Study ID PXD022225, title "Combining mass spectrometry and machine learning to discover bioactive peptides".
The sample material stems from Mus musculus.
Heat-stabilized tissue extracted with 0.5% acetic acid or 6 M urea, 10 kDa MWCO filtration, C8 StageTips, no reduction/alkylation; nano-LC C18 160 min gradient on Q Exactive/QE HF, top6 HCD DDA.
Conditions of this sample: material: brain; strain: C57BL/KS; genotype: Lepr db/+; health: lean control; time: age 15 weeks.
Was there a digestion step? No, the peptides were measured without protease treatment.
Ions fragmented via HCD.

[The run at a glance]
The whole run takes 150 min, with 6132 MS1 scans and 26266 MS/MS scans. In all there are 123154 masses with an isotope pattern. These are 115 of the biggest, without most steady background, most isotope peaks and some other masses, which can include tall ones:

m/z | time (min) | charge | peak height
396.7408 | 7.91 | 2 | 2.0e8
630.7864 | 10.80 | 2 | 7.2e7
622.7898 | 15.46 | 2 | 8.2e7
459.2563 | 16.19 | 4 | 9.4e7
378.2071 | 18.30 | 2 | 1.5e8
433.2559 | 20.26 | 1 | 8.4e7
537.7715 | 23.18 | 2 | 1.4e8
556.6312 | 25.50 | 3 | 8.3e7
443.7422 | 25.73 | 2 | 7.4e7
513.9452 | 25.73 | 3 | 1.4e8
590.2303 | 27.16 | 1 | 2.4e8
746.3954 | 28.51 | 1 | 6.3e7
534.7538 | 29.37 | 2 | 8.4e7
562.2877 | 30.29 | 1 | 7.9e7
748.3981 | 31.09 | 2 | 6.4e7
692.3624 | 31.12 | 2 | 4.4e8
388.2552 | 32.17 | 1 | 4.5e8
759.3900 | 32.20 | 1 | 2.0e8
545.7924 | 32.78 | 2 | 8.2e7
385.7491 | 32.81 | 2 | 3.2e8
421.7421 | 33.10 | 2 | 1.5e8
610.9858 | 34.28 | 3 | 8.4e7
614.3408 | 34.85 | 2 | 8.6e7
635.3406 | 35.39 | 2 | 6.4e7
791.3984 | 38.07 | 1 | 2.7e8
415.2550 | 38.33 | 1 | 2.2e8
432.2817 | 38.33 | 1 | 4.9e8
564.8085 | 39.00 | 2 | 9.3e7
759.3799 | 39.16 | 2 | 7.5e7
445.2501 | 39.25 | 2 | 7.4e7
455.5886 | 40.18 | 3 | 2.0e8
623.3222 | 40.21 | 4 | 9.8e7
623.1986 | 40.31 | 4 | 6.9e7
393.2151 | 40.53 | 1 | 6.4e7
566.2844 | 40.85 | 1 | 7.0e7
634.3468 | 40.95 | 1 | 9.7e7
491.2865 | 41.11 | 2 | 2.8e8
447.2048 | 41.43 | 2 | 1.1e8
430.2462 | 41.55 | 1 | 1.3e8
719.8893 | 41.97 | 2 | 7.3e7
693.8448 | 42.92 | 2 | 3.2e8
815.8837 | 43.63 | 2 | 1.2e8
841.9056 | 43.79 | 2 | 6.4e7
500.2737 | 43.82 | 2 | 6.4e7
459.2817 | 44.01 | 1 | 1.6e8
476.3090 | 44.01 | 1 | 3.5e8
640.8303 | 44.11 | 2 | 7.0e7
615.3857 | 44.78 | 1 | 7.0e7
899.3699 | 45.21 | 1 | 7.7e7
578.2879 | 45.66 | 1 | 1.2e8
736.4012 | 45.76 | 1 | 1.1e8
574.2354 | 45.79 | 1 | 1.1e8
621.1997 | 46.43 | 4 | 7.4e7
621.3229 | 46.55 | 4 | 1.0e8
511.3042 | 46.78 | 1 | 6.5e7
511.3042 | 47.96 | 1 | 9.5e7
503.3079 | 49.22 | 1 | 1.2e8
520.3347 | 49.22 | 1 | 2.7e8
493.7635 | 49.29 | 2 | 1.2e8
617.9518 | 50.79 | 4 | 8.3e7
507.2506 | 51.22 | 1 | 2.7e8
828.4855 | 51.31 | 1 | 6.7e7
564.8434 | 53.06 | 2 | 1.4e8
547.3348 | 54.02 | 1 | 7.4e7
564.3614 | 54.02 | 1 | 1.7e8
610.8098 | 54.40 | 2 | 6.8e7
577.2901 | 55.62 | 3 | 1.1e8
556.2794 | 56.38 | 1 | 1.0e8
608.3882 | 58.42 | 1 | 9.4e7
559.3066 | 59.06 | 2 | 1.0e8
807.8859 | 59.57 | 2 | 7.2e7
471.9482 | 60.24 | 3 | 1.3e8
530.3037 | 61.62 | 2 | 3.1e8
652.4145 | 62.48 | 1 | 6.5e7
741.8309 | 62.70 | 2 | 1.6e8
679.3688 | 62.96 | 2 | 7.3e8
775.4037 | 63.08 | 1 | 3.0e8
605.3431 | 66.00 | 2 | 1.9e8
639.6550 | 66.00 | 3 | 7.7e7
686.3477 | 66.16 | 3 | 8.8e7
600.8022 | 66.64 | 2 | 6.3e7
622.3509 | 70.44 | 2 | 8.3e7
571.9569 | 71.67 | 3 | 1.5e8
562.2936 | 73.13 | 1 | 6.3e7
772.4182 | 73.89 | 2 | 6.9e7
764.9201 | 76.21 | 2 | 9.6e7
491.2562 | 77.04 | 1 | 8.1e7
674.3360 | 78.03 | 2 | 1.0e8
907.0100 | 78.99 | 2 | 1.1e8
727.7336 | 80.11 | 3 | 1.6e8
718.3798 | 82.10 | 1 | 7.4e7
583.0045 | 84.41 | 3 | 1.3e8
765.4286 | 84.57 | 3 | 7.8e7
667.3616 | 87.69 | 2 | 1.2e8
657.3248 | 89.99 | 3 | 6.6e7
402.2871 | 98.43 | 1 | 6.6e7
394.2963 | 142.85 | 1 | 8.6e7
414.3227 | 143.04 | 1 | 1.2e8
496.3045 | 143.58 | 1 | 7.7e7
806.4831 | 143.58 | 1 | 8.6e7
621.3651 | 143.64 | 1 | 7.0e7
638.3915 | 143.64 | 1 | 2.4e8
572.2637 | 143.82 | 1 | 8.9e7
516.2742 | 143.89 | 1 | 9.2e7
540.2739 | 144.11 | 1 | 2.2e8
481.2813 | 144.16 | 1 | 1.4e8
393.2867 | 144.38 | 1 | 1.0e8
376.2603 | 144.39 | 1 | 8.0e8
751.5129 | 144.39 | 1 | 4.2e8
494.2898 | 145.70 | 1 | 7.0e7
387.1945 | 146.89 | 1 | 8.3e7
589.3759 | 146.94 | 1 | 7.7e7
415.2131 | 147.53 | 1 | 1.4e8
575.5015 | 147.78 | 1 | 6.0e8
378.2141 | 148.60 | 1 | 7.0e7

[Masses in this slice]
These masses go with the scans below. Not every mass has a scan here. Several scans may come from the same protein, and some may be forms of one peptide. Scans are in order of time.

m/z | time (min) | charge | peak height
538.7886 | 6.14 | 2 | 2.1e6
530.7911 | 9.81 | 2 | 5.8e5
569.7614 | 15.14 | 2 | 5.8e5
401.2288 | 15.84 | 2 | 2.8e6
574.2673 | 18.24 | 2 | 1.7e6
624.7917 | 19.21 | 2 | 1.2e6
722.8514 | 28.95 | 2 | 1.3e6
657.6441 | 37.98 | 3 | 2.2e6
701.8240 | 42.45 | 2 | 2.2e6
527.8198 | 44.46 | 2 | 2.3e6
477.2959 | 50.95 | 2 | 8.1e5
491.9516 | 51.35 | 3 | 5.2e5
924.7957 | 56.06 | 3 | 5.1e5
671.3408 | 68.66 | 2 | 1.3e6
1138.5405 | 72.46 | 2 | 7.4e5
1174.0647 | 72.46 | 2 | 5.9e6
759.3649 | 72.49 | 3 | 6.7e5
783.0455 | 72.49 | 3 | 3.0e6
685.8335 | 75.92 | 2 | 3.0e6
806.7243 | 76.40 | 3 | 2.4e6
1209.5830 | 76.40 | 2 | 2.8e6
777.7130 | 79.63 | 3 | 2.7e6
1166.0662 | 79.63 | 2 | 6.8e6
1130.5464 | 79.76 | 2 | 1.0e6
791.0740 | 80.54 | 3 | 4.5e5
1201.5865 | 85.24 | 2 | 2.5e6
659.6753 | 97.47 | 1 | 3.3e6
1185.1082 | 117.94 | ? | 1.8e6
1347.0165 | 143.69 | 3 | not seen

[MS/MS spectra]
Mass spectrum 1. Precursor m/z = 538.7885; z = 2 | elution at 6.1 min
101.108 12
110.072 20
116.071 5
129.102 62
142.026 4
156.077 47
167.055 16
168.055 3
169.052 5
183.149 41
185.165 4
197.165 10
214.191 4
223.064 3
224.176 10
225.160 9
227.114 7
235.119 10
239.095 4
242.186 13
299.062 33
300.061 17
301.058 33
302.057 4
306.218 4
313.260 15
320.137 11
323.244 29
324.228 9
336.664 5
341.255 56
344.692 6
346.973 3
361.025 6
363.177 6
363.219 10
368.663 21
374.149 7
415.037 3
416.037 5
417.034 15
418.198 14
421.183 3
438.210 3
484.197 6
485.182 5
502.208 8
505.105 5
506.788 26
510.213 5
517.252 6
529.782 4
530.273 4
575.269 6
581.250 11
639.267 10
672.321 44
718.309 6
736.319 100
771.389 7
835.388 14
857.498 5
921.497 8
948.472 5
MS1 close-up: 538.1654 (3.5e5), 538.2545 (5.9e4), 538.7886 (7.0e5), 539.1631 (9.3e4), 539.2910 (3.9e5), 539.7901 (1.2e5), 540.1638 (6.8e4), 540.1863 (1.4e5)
Best match: KLVPHQM[+15.9949]AH (secure)
Source protein: Cytochrome c oxidase subunit 5B, mitochondrial (Cox5b, P19536)
Interpreted peaks:
a1 101.108
imm H 110.072
y1 156.077
a2 214.191
b2-H2O 224.176
b2-NH3 225.160
y2 227.114
PH internal 235.119
b2 242.186
a3 313.260
y5²⁺ 320.137
b3-H2O 323.244
b3-NH3 324.228
y6-CH4SO²⁺ 336.664
b3 341.255
PHQ internal 363.177
y6²⁺ 368.663
y3 374.149
y7²⁺ 418.198
y4-CH4SO 438.210
y4-H2O 484.197
y4-NH3 485.182
y4 502.208
p-CH4SO²⁺ 506.788
PHQM[+15.9949] internal 510.213
p-H2O²⁺ 529.782
p-NH3²⁺ 530.273
y5-CH4SO 575.269
PHQM[+15.9949]A internal 581.250
y5 639.267
y6-CH4SO 672.321
y6 736.319
y7-CH4SO 771.389
y7 835.388
b8-CH4SO 857.498
b8 921.497
y8 948.472

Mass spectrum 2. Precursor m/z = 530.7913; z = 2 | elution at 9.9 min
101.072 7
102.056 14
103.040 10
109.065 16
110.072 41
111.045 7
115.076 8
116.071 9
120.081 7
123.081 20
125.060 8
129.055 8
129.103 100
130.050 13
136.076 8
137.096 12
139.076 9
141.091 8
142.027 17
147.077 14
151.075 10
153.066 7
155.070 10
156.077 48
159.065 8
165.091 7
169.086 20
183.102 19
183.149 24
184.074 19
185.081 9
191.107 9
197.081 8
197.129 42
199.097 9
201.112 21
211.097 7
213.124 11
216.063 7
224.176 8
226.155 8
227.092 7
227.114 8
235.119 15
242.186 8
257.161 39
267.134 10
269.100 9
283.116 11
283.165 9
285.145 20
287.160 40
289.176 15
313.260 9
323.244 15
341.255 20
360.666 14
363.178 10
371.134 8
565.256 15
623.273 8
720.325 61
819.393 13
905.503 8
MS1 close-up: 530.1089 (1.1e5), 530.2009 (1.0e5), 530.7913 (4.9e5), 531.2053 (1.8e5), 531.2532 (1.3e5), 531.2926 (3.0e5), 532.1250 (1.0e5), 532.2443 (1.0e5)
Compared with scan 1, this peptide measures about 15.99 Da lighter. Recurring here: scan 1's b2, b3, y1 and y2. Moved by the same mass, divided by the ion's charge: that scan's b8 to 905.503, y5 to 623.273, y6 to 720.325, y6²⁺ to 360.666, y7 to 819.393.
Best match: KLVPHQMAH (secure)
Source protein: Cytochrome c oxidase subunit 5B, mitochondrial (Cox5b, P19536)
Interpreted peaks:
imm Q 101.072
imm H 110.072
y1 156.077
b2-H2O 224.176
y2 227.114
b2 242.186
a3 313.260
b3-H2O 323.244
b3 341.255
y6²⁺ 360.666
PHQ internal 363.178
PHQMA internal 565.256
y5 623.273
y6 720.325
y7 819.393
b8 905.503

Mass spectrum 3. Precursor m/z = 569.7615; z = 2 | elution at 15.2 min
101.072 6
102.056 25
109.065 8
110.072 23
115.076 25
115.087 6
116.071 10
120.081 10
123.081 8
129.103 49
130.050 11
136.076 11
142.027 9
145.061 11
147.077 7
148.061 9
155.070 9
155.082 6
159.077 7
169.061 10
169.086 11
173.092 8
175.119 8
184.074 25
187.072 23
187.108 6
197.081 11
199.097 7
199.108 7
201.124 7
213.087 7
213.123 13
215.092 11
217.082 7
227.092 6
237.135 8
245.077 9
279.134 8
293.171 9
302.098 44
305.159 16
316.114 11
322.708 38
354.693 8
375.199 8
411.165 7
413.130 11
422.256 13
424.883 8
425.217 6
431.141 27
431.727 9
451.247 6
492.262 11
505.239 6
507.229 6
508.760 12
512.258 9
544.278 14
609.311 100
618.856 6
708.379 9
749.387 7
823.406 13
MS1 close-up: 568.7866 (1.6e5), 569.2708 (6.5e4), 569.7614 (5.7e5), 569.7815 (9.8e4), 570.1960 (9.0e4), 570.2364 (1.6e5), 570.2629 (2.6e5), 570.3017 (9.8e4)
Best match: [+42.0106]-SGEDVPHRAE (secure)
Source protein: 26S proteasome non-ATPase regulatory subunit 9 (Psmd9, Q9CR00)
Interpreted peaks:
a1 102.056
imm H 110.072
b1 130.050
y1 148.061
a2 159.077
b2-H2O 169.061
b2 187.072
GED internal 302.098
y5²⁺ 305.159
b3 316.114
y6²⁺ 354.693
y3 375.199
b4-H2O 413.130
b4 431.141
y9²⁺ 505.239
y4 512.258
y5 609.311
y6 708.379
y7 823.406

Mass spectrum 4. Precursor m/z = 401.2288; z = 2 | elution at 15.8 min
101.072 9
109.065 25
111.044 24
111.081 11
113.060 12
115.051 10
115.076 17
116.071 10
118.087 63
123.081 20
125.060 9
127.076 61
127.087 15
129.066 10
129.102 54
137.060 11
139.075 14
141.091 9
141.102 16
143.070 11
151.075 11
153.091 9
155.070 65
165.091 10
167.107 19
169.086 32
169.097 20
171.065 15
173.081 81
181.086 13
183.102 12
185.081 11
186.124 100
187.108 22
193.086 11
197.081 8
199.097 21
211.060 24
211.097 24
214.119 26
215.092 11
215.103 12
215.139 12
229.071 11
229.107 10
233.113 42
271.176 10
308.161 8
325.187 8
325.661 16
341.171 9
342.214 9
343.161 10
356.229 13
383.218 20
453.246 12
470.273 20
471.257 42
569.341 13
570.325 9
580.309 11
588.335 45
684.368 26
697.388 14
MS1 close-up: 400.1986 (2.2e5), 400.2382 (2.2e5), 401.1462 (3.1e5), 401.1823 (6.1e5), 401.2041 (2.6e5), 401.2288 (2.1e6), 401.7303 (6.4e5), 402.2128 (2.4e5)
Best match: NVKQVDV (favoured)
Interpreted peaks:
imm Q 101.072
y1 118.087
a2 186.124
b2 214.119
y2-H2O 215.103
y2 233.113
b3-NH3 325.187
b3 342.214
QVD internal 343.161
VKQ internal 356.229
b4-NH3 453.246
b4 470.273
KQVD internal 471.257
b5 569.341
y5-H2O 570.325
y5 588.335
b6 684.368

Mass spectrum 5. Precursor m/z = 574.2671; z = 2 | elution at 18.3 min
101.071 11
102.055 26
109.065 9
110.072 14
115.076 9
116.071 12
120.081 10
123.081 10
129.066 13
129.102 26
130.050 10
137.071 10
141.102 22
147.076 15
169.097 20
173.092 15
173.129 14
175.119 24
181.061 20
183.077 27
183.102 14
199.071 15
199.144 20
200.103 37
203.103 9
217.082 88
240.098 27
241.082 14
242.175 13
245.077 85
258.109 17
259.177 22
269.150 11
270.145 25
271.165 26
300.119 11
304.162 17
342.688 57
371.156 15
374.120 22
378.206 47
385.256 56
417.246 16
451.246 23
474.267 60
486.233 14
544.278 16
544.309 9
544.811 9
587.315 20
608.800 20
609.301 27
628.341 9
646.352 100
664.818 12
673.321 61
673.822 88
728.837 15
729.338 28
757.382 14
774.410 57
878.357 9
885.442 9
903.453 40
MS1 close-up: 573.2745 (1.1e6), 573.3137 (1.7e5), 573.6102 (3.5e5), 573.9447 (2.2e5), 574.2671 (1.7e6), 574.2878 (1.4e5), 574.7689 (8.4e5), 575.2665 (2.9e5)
Best match: DEEQATGLER (secure)
Source protein: Cytochrome c oxidase subunit 5B, mitochondrial (Cox5b, P19536)
Interpreted peaks:
imm Q 101.071
imm E 102.055
y1 175.119
a2 217.082
b2 245.077
y2 304.162
b3 374.120
y3 417.246
y4 474.267
y6-H2O 628.341
y6 646.352
y7-NH3 757.382
y7 774.410
y8-H2O 885.442
y8 903.453

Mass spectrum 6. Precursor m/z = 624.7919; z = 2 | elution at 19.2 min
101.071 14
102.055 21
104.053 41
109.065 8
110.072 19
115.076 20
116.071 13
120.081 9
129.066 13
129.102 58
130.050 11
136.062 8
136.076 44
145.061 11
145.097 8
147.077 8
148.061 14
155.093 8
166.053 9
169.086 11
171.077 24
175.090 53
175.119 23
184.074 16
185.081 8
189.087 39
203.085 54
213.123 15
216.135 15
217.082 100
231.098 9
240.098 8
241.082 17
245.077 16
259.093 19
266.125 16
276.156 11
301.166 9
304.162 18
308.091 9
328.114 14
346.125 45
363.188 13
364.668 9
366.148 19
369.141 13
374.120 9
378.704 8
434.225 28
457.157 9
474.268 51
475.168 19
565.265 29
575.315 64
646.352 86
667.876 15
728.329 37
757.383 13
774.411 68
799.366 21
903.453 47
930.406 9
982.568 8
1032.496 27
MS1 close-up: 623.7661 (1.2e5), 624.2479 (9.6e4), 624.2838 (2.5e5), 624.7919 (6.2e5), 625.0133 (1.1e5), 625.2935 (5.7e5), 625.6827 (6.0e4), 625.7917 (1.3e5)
Compared with scan 5, this peptide measures about 101.05 Da heavier. Recurring here: that scan's y1, y2, y4, y6, y7 and y8. Shifted by that mass: scan 5's b2 to 346.125 (b3 here), b3 to 475.168 (b4 here).
Best match: TDEEQATGLER (secure)
Source protein: Cytochrome c oxidase subunit 5B, mitochondrial (Cox5b, P19536)
Interpreted peaks:
imm Q 101.071
imm E 102.055
y1 175.119
a2 189.087
b2 217.082
EE-CO internal 231.098
EE-H2O internal 241.082
DE internal 245.077
EE internal 259.093
y2 304.162
b3-H2O 328.114
b3 346.125
DEE internal 374.120
y7-H2O²⁺ 378.704
b4-H2O 457.157
y4 474.268
b4 475.168
y10-H2O²⁺ 565.265
y5 575.315
y6 646.352
y7-NH3 757.383
y7 774.411
y8 903.453
y9 1032.496

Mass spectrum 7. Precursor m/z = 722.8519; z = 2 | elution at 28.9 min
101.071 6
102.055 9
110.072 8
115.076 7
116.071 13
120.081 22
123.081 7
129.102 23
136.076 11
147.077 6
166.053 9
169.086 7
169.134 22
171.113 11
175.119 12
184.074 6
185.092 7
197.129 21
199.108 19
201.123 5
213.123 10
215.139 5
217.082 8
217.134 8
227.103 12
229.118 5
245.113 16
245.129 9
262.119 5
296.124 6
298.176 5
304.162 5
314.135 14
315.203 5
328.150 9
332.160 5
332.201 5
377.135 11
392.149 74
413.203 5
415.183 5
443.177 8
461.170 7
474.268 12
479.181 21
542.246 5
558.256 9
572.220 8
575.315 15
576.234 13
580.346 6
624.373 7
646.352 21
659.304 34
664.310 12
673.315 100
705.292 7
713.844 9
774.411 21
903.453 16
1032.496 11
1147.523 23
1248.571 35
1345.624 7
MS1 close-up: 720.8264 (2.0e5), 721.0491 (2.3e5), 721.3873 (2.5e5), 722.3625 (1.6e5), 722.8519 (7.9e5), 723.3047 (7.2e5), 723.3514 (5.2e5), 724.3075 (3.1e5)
Relative to scan 6, this peptide measures about 196.12 Da heavier. Shared peaks include scan 6's y1, y2, y4, y5, y6, y7, y8 and y9. Moved by the same mass: that scan's b2 to 413.203 (b4 here), b3 to 542.246 (b5 here).
Best match: VPTDEEQATGLER (secure)
Source protein: Cytochrome c oxidase subunit 5B, mitochondrial (Cox5b, P19536)
Interpreted peaks:
imm Q 101.071
imm E 102.055
a2 169.134
GL internal 171.113
y1 175.119
b2 197.129
PT internal 199.108
TD internal 217.082
PTD-H2O internal 296.124
b3 298.176
y2 304.162
PTD internal 314.135
b4 413.203
PTDE internal 443.177
y4 474.268
b5 542.246
PTDEE internal 572.220
y5 575.315
y6 646.352
y12-H2O²⁺ 664.310
y12²⁺ 673.315
p-H2O²⁺ 713.844
y7 774.411
y8 903.453
y9 1032.496
y10 1147.523
y11 1248.571
y12 1345.624

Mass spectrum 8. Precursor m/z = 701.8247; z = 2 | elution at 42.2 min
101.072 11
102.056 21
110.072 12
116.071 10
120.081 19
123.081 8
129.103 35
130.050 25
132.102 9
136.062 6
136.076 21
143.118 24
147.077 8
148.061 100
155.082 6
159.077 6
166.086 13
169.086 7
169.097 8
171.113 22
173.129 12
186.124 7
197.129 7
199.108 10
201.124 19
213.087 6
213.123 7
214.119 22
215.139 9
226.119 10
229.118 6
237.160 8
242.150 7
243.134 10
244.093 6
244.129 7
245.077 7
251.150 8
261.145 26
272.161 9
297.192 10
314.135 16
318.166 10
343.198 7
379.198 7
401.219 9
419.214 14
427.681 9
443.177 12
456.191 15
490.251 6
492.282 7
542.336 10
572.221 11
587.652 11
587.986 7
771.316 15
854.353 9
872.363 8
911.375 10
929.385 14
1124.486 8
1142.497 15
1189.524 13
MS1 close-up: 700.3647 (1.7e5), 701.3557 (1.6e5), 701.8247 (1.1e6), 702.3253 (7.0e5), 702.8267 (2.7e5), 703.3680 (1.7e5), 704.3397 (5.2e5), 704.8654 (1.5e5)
Best match: GGVPTDEEQATGLE (probable)
Source protein: Cytochrome c oxidase subunit 5B, mitochondrial (Cox5b, P19536)
Interpreted peaks:
imm Q 101.072
imm E 102.056
y1-H2O 130.050
y1 148.061
a3 186.124
b3 214.119
y2-H2O 243.134
y2 261.145
TGL internal 272.161
PTD internal 314.135
y3 318.166
ATGL internal 343.198
y4 419.214
PTDE internal 443.177
y5 490.251
PTDEE internal 572.221
b12-H2O 1124.486
b12 1142.497
y11 1189.524

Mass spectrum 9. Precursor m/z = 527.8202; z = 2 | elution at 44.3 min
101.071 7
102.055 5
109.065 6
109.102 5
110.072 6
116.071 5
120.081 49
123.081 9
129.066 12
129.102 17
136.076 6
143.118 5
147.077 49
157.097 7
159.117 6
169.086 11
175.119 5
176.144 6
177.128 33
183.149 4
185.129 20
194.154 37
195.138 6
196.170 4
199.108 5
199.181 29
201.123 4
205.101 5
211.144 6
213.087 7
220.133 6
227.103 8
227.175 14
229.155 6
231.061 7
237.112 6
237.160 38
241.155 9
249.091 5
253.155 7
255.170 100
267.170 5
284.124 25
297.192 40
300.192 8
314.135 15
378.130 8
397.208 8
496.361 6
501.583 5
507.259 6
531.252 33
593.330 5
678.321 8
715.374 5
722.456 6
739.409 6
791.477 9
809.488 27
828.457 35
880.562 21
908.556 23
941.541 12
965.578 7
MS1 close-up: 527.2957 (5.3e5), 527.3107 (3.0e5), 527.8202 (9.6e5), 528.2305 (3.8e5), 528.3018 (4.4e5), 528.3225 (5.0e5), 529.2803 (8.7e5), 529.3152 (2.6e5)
Best match: ILLRPESVGA (secure)
Source protein: Creatine kinase U-type, mitochondrial (Ckmt1, P30275)
Interpreted peaks:
imm E 102.055
y2-H2O 129.066
y2 147.077
a2 199.181
b2 227.175
PES internal 314.135
b4 496.361
y7 715.374
b6 722.456
b7-H2O 791.477
b7 809.488
y8 828.457
a8 880.562
b8 908.556
y9 941.541
b9 965.578

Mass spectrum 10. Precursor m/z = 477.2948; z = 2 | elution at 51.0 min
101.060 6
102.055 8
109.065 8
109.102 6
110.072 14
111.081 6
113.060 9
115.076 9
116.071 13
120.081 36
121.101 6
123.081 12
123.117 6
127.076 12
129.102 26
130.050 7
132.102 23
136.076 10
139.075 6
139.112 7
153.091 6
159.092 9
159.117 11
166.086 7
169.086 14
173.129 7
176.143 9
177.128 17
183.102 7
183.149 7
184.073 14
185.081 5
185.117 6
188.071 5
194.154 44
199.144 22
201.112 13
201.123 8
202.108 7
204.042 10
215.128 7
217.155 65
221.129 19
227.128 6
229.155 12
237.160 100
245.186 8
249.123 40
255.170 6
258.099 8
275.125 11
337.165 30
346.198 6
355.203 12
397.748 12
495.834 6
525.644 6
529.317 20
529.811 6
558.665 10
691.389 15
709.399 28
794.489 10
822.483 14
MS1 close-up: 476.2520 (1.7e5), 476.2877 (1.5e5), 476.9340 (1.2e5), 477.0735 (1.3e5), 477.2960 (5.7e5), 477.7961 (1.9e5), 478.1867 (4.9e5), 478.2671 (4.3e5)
Best match: PLRTPGSLL (outside chance); or VVNPWIII (outside chance)
Different peptides fit this precursor.
Source protein: APC membrane recruitment protein 2 (Amer2, Q8CCJ4), if the peptide is right
Interpreted peaks for the leading candidate:
y1 132.102
a2 183.149
y2 245.186
b7-H2O²⁺ 346.198
b7²⁺ 355.203
b7-H2O 691.389
b7 709.399
a8 794.489
b8 822.483

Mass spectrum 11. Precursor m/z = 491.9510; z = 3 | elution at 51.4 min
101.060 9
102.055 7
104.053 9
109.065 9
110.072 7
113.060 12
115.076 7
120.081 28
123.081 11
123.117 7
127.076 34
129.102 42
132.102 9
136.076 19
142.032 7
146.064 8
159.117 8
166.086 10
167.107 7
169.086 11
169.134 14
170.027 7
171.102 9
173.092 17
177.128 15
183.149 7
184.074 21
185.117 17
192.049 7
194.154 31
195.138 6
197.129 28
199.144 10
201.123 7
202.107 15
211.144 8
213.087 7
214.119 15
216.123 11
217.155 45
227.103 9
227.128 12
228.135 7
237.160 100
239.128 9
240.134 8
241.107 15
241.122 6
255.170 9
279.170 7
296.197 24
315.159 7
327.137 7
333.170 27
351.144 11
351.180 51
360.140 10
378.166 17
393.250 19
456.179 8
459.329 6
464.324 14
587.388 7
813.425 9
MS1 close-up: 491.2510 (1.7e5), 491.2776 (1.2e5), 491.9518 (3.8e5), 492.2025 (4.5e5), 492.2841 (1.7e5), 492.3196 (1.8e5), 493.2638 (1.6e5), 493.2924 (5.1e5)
Best match: unidentified

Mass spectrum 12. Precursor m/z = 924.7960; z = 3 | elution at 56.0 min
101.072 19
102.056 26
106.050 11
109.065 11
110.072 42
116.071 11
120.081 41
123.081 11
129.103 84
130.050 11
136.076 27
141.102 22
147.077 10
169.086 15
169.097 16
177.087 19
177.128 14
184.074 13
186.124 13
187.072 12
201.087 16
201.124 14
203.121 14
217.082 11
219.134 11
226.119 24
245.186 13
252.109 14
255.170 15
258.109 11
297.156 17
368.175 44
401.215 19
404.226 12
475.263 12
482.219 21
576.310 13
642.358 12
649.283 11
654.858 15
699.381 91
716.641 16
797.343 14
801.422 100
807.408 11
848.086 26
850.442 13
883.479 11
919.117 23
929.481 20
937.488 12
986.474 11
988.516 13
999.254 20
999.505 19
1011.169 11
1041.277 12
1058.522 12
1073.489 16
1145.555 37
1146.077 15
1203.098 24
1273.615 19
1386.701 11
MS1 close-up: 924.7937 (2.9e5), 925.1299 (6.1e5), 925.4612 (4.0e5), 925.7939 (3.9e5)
Best match: MVHNWEYLGKQLQSEQPQTAAARS (secure)
Source protein: V-type proton ATPase subunit H (Atp6v1h, Q8BVE3)
Interpreted peaks:
imm Q 101.072
imm E 102.056
y1 106.050
imm H 110.072
imm Y 136.076
GK internal 186.124
a2 203.121
SE internal 217.082
QP internal 226.119
HN internal 252.109
EQ internal 258.109
b3 368.175
y8²⁺ 401.215
y4 404.226
y5 475.263
b4 482.219
y6 576.310
b6 797.343
y8 801.422
y22³⁺ 848.086
y16²⁺ 850.442
p-NH3³⁺ 919.117
y9 929.481
b16²⁺ 986.474
y18²⁺ 988.516
y10 1058.522
b8 1073.489
y11 1145.555
y20²⁺ 1146.077
y21²⁺ 1203.098
y12 1273.615
y13 1386.701

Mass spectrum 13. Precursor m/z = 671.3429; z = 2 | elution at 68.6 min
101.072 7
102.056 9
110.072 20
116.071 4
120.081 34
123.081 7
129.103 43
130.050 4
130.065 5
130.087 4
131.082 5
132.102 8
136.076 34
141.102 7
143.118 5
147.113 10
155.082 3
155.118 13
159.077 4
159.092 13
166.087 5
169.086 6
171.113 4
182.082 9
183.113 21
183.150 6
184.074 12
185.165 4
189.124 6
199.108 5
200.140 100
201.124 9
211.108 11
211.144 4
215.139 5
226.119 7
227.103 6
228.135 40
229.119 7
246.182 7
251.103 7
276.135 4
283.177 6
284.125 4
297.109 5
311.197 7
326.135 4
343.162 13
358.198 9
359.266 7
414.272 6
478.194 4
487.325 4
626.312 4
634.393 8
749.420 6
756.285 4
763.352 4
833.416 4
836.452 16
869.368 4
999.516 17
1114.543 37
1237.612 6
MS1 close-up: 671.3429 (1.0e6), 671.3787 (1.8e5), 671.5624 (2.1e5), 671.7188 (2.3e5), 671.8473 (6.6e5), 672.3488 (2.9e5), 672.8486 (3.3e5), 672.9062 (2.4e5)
Best match: NLDYSDFQIVK (secure)
Source protein: Acylphosphatase-1 (Acyp1, P56376)
Interpreted peaks:
imm Q 101.072
imm F 120.081
y1-H2O 129.103
y1-NH3 130.087
imm Y 136.076
y1 147.113
a2 200.140
LD-CO internal 201.124
b2-NH3 211.108
b2 228.135
LD internal 229.119
y2 246.182
YS internal 251.103
FQ internal 276.135
b3-NH3 326.135
b3 343.162
y3 359.266
SDFQ internal 478.194
y4 487.325
y5 634.393
y6 749.420
y7 836.452
y8 999.516
y9 1114.543

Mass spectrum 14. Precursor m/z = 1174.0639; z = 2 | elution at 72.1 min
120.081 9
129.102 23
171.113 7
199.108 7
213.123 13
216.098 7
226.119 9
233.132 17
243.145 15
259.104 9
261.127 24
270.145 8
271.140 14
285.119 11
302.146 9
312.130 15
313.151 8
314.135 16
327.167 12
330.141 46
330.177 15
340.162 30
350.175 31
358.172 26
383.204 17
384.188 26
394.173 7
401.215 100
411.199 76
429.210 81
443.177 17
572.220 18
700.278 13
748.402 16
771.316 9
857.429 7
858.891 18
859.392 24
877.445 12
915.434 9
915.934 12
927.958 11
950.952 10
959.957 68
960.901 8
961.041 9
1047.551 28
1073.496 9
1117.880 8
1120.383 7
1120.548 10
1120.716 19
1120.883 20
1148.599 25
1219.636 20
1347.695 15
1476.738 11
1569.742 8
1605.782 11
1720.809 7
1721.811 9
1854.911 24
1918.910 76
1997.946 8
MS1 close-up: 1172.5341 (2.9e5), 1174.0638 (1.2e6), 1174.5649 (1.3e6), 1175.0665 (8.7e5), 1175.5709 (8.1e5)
Best match: ASGGGVPTDEEQATGLEREIM[+15.9949]IA (secure)
Source protein: Cytochrome c oxidase subunit 5B, mitochondrial (Cox5b, P19536)
Interpreted peaks:
GL internal 171.113
PT internal 199.108
b3 216.098
IM[+15.9949]-CO internal 233.132
SGGG internal 259.104
IM[+15.9949] internal 261.127
GGGV internal 271.140
a5 302.146
b5-H2O 312.130
PTD internal 314.135
b5 330.141
y3 350.175
QATG internal 358.172
a6 401.215
b6-H2O 411.199
b6 429.210
PTDE internal 443.177
PTDEE internal 572.220
PTDEEQ internal 700.278
y6 748.402
y7 877.445
y17-CH4SO²⁺ 927.958
y17-H2O²⁺ 950.952
y17²⁺ 959.957
y9 1047.551
y10 1148.599
y11 1219.636
y12 1347.695
y13 1476.738
y14 1605.782
y15 1720.809
y15 M+1 1721.811
y17-CH4SO 1854.911
y17 1918.910
b20 1997.946

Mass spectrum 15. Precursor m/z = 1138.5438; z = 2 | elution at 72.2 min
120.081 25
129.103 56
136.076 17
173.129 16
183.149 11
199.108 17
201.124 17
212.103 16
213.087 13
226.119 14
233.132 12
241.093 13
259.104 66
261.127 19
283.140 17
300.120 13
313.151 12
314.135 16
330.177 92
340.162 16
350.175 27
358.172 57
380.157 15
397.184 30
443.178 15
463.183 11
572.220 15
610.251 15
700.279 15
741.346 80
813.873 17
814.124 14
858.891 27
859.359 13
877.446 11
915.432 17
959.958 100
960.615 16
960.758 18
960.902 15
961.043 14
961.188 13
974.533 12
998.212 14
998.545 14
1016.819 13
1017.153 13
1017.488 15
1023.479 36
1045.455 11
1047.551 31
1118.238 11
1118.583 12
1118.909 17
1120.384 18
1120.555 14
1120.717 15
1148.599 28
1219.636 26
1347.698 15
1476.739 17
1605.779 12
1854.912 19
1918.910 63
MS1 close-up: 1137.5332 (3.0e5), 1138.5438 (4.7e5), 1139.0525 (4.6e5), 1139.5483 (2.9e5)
Against scan 14, the neutral mass is about 71.04 Da lighter. Shared peaks include that scan's y9, y10, y11, y12, y13, y14, y17 and y17²⁺. Moved by the same mass: that scan's b5 to 259.104 (b4 here), b6 to 358.172 (b5 here).
Best match: SGGGVPTDEEQATGLEREIM[+15.9949]IA (probable)
Source protein: Cytochrome c oxidase subunit 5B, mitochondrial (Cox5b, P19536)
Interpreted peaks:
b4-H2O 241.093
b4 259.104
PTD internal 314.135
a5 330.177
b5-H2O 340.162
y3 350.175
b5 358.172
PTDE internal 443.178
PTDEE internal 572.220
PTDEEQ internal 700.279
y7 877.446
y17²⁺ 959.958
y9 1047.551
y10 1148.599
y11 1219.636
y12 1347.698
y13 1476.739
y14 1605.779
y17-CH4SO 1854.912
y17 1918.910

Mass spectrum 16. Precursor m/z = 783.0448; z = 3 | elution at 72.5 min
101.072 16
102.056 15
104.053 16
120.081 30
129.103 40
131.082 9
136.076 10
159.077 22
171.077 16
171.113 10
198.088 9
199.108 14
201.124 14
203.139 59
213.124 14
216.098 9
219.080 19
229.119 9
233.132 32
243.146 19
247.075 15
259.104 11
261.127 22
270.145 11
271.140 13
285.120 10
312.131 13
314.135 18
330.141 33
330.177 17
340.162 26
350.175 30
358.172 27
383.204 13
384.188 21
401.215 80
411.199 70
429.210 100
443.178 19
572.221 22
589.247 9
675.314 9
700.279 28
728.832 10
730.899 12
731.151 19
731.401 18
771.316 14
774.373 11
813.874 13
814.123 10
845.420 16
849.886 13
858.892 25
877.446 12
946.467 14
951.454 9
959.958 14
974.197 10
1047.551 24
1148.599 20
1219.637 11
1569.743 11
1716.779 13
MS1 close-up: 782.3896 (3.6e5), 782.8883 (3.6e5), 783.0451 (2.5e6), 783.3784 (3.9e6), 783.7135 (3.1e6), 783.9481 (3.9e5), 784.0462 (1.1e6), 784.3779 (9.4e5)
The same neutral mass as scan 14, in a different charge state and at about the same time. Recurring here: scan 14's b5, b6, y3, y7, y9, y10, y11 and y17²⁺.
Best match: ASGGGVPTDEEQATGLEREIM[+15.9949]IA (probable)
Source protein: Cytochrome c oxidase subunit 5B, mitochondrial (Cox5b, P19536)
Interpreted peaks:
imm Q 101.072
imm E 102.056
imm M 104.053
a2 131.082
b2 159.077
b3-H2O 198.088
y2 203.139
b3 216.098
SGGG internal 259.104
GGGV internal 271.140
b5-H2O 312.131
PTD internal 314.135
b5 330.141
y3 350.175
QATG internal 358.172
a6 401.215
b6-H2O 411.199
b6 429.210
PTDE internal 443.178
PTDEE internal 572.221
PTDEEQ internal 700.279
y7 877.446
y17²⁺ 959.958
y9 1047.551
y10 1148.599
y11 1219.637

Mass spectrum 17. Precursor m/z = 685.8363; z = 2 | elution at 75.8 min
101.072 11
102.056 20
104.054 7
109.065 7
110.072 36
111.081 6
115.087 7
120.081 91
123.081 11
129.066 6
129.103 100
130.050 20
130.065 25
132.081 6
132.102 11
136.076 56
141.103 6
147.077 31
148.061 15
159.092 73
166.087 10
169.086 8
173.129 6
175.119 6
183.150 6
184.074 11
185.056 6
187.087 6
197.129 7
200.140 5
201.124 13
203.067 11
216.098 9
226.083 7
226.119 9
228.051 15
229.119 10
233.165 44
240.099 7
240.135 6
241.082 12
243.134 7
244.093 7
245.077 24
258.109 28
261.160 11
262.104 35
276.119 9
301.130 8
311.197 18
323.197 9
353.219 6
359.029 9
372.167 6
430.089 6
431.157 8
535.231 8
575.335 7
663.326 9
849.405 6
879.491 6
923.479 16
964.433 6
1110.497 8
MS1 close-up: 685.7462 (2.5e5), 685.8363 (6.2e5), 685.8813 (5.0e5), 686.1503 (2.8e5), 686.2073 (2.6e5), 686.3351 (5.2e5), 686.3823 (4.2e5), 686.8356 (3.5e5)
Best match: FIKWYNAWNE (secure)
Source protein: C-X-C motif chemokine 14 (Cxcl14, Q9WUQ5)
Interpreted peaks:
imm E 102.056
imm F 120.081
y1-H2O 130.050
imm Y 136.076
y1 148.061
imm W 159.092
a2 233.165
y2-H2O 244.093
y2-NH3 245.077
b2 261.160
y2 262.104
WN internal 301.130
NAW internal 372.167
y3-NH3 431.157
WYNA internal 535.231
b4 575.335
b7 923.479
y8 1110.497

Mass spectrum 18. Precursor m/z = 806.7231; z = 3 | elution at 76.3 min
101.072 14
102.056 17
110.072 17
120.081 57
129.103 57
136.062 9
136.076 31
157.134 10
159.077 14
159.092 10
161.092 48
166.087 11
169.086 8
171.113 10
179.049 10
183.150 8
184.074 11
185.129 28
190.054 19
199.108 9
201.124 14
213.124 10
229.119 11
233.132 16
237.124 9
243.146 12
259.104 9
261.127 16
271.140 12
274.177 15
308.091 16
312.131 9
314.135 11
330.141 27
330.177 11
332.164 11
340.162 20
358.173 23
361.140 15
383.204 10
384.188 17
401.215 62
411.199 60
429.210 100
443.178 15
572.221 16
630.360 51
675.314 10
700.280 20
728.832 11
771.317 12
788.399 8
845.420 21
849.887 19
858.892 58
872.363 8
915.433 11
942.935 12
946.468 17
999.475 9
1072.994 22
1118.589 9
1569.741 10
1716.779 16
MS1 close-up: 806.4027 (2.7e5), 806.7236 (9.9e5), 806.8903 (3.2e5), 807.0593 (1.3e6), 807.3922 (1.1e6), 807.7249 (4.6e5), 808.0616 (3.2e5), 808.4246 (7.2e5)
Against scan 14, this peptide measures about 71.03 Da heavier. Recurring here: scan 14's b5 and b6. Moved by the same mass: scan 14's y9 to 1118.589 (y10 here).
Best match: ASGGGVPTDEEQATGLEREIM[+15.9949]IAA (probable)
Source protein: Cytochrome c oxidase subunit 5B, mitochondrial (Cox5b, P19536)
Interpreted peaks:
imm Q 101.072
imm E 102.056
b2 159.077
y2 161.092
SGGG internal 259.104
GGGV internal 271.140
y3 274.177
b5-H2O 312.131
PTD internal 314.135
b5 330.141
M[+15.9949]IA internal 332.164
QATG internal 358.173
y7-H2O²⁺ 401.215
b6-H2O 411.199
b6 429.210
PTDE internal 443.178
PTDEE internal 572.221
PTDEEQ internal 700.280
b19²⁺ 942.935
b20²⁺ 999.475
b21²⁺ 1072.994
y10 1118.589

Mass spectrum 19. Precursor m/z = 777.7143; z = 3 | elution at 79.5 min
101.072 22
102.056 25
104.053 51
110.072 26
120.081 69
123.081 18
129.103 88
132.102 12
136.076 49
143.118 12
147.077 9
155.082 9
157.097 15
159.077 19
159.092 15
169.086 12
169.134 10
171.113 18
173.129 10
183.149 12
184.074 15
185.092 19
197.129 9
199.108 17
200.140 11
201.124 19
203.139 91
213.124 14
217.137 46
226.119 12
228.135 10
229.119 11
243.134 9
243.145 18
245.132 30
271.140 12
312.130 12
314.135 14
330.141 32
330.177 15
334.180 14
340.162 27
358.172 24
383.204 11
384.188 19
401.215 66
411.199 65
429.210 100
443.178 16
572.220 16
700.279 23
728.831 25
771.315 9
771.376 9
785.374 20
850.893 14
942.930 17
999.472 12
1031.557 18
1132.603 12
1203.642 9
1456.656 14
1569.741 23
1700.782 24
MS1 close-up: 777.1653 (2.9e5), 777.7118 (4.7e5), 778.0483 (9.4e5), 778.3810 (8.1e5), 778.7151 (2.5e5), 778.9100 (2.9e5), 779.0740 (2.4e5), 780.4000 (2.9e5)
Against scan 16, this peptide measures about 15.99 Da lighter. The peaks in common include scan 16's b2, b5, b6 and y2. Shifted by that mass: scan 16's y3 to 334.180, y9 to 1031.557, y10 to 1132.603, y11 to 1203.642.
Best match: ASGGGVPTDEEQATGLEREIMIA (probable)
Source protein: Cytochrome c oxidase subunit 5B, mitochondrial (Cox5b, P19536)
Interpreted peaks:
imm Q 101.072
imm E 102.056
imm M 104.053
b2 159.077
y2 203.139
GGGV internal 271.140
b5-H2O 312.130
PTD internal 314.135
b5 330.141
y3 334.180
QATG internal 358.172
a6 401.215
b6-H2O 411.199
b6 429.210
PTDE internal 443.178
PTDEE internal 572.220
PTDEEQ internal 700.279
b19²⁺ 942.930
b20²⁺ 999.472
y9 1031.557
y10 1132.603
y11 1203.642

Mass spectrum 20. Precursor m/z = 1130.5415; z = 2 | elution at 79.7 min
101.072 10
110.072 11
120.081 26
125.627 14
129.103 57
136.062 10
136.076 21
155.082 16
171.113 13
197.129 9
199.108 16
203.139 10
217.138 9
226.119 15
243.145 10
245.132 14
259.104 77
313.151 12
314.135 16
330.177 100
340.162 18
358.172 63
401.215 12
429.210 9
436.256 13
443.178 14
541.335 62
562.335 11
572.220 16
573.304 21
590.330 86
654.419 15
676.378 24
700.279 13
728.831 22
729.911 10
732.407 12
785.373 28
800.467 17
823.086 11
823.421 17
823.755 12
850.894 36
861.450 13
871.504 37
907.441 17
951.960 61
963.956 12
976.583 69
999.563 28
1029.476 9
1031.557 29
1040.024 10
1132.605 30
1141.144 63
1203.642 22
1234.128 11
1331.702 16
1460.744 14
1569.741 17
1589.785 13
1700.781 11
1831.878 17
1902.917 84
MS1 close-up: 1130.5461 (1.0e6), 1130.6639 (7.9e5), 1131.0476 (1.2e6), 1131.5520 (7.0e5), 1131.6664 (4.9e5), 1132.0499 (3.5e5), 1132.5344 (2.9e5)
Against scan 15, the neutral mass is about 16.00 Da lighter. Shared peaks include that scan's b4 and b5. Shifted by that mass: scan 15's y7 to 861.450, y9 to 1031.557, y10 to 1132.605, y11 to 1203.642, y12 to 1331.702.
Best match: SGGGVPTDEEQATGLEREIMIA (secure)
Source protein: Cytochrome c oxidase subunit 5B, mitochondrial (Cox5b, P19536)
Interpreted peaks:
imm Q 101.072
y2 203.139
b4 259.104
PTD internal 314.135
a5 330.177
b5-H2O 340.162
b5 358.172
PTDE internal 443.178
PTDEE internal 572.220
PTDEEQ internal 700.279
y6 732.407
y7 861.450
y17²⁺ 951.960
b19²⁺ 963.956
b20²⁺ 1029.476
y9 1031.557
y10 1132.605
y11 1203.642
y12 1331.702
y13 1460.744
y14 1589.785
y17 1902.917

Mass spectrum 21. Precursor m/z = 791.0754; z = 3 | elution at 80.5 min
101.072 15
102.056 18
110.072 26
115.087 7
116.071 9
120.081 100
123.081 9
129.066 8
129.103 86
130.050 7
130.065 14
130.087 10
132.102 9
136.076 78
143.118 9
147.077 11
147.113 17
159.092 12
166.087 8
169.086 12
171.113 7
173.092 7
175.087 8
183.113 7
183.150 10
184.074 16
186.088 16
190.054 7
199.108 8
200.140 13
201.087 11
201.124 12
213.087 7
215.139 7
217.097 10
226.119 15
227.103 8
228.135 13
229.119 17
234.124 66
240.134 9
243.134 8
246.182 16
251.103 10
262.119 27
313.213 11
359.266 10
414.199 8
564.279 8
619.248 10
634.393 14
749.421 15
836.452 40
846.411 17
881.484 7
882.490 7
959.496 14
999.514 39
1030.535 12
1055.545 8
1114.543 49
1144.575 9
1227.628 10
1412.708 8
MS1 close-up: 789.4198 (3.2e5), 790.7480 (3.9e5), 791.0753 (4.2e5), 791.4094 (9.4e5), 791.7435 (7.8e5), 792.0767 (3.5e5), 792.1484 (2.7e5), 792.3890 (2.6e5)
Relative to scan 13, this peptide measures about 1029.53 Da heavier. The peaks in common include that scan's y1, y2, y3, y5, y6, y7, y8 and y9.
Best match: NFNNEKVIANLDYSDFQIVK (secure)
Source protein: Acylphosphatase-1 (Acyp1, P56376)
Interpreted peaks:
imm Q 101.072
imm E 102.056
imm F 120.081
y1-H2O 129.103
y1-NH3 130.087
imm Y 136.076
y1 147.113
AN internal 186.088
NL-CO internal 200.140
LD-CO internal 201.124
NL internal 228.135
LD internal 229.119
a2 234.124
y2 246.182
YS internal 251.103
b2 262.119
y3 359.266
ANLD internal 414.199
b10-NH3²⁺ 564.279
b5 619.248
y5 634.393
y6 749.421
y7 836.452
b7 846.411
b8 959.496
y8 999.514
b9 1030.535
y18²⁺ 1055.545
y9 1114.543
b10 1144.575
y10 1227.628
y12 1412.708

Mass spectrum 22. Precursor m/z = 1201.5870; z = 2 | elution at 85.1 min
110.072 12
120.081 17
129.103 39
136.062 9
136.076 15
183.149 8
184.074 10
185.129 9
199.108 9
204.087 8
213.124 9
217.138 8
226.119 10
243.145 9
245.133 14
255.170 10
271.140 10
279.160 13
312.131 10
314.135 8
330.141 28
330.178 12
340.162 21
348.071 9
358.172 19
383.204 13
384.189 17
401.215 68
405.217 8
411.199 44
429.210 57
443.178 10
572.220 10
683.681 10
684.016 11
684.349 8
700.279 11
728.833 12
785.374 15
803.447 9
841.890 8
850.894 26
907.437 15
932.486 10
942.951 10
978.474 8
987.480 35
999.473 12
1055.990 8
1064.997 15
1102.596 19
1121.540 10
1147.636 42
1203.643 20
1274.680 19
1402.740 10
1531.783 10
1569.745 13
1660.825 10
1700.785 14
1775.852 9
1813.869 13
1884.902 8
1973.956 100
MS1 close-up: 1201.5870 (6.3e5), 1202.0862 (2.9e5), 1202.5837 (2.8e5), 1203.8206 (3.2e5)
Relative to scan 18, this peptide measures about 15.99 Da lighter. Shared peaks include scan 18's b5, b6 and b20²⁺. Shifted by that mass, divided by the ion's charge: scan 18's b21²⁺ to 1064.997, y10 to 1102.596.
Best match: ASGGGVPTDEEQATGLEREIMIAA (secure)
Source protein: Cytochrome c oxidase subunit 5B, mitochondrial (Cox5b, P19536)
Interpreted peaks:
IA internal 185.129
PT internal 199.108
IM-CO internal 217.138
IM internal 245.133
GGGV internal 271.140
b5-H2O 312.131
PTD internal 314.135
b5 330.141
QATG internal 358.172
a6 401.215
y4 405.217
b6-H2O 411.199
b6 429.210
PTDE internal 443.178
PTDEE internal 572.220
PTDEEQ internal 700.279
y7 803.447
y8 932.486
y18-H2O²⁺ 978.474
y18²⁺ 987.480
b20²⁺ 999.473
b21-H2O²⁺ 1055.990
b21²⁺ 1064.997
y10 1102.596
b22²⁺ 1121.540
y11 1203.643
y12 1274.680
y13 1402.740
y14 1531.783
y15 1660.825
y16 1775.852
y18 1973.956

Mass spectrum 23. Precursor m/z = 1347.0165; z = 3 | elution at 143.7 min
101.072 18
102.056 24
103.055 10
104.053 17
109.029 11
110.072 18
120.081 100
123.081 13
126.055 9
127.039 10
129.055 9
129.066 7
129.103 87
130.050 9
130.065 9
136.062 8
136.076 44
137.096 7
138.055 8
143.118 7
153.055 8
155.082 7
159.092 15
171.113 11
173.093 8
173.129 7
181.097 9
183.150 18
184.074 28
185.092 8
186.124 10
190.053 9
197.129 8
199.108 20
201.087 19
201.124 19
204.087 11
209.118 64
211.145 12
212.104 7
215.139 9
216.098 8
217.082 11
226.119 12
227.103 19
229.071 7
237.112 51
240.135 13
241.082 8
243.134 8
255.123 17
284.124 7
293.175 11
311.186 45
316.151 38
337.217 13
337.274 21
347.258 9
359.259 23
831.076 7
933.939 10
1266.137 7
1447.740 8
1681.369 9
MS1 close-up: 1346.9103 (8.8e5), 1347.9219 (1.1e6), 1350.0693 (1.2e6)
Best match: unknown

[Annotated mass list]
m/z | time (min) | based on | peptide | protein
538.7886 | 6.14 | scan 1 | KLVPHQM[+15.9949]AH | Cox5b
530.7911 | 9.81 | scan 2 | KLVPHQMAH | Cox5b
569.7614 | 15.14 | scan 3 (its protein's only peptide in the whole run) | [+42.0106]-SGEDVPHRAE | Psmd9 (rests on one peptide)
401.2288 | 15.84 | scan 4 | NVKQVDV (uncertain) | -
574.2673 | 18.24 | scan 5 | DEEQATGLER | Cox5b
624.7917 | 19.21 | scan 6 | TDEEQATGLER | Cox5b
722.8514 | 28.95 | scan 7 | VPTDEEQATGLER | Cox5b
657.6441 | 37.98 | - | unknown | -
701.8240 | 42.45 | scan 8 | GGVPTDEEQATGLE | Cox5b
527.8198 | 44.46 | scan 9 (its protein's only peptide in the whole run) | ILLRPESVGA | Ckmt1 (rests on one peptide)
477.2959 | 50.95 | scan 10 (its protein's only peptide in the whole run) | PLRTPGSLL (only a guess) | Amer2, if the peptide is right (rests on one peptide)
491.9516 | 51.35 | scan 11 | unknown | -
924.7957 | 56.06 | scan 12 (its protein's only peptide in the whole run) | MVHNWEYLGKQLQSEQPQTAAARS | Atp6v1h (rests on one peptide)
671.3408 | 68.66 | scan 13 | NLDYSDFQIVK | Acyp1
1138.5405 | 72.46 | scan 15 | SGGGVPTDEEQATGLEREIM[+15.9949]IA | Cox5b
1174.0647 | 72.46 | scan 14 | ASGGGVPTDEEQATGLEREIM[+15.9949]IA | Cox5b
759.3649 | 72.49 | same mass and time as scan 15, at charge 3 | SGGGVPTDEEQATGLEREIM[+15.9949]IA | Cox5b
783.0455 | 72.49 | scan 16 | ASGGGVPTDEEQATGLEREIM[+15.9949]IA | Cox5b
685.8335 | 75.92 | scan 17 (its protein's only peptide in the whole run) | FIKWYNAWNE | Cxcl14 (rests on one peptide)
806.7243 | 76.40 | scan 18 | ASGGGVPTDEEQATGLEREIM[+15.9949]IAA | Cox5b
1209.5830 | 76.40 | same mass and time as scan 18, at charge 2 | ASGGGVPTDEEQATGLEREIM[+15.9949]IAA | Cox5b
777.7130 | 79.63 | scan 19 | ASGGGVPTDEEQATGLEREIMIA | Cox5b
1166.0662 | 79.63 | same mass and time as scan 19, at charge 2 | ASGGGVPTDEEQATGLEREIMIA | Cox5b
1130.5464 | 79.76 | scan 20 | SGGGVPTDEEQATGLEREIMIA | Cox5b
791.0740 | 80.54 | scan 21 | NFNNEKVIANLDYSDFQIVK | Acyp1
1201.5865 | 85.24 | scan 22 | ASGGGVPTDEEQATGLEREIMIAA | Cox5b
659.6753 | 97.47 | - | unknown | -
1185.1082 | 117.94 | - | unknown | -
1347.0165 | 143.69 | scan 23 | unknown | -

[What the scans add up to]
- Scans 1, 2, 5, 6, 7, 8, 14, 15, 16, 18, 19, 20 and 22: 8 peptides of Cytochrome c oxidase subunit 5B, mitochondrial (Cox5b, P19536). These scans cover residues 31-54 and 120-128 of its 128 residues.
- Scans 13 and 21: 2 peptides of Acylphosphatase-1 (Acyp1, P56376). These scans cover residues 80-99 of its 99 residues.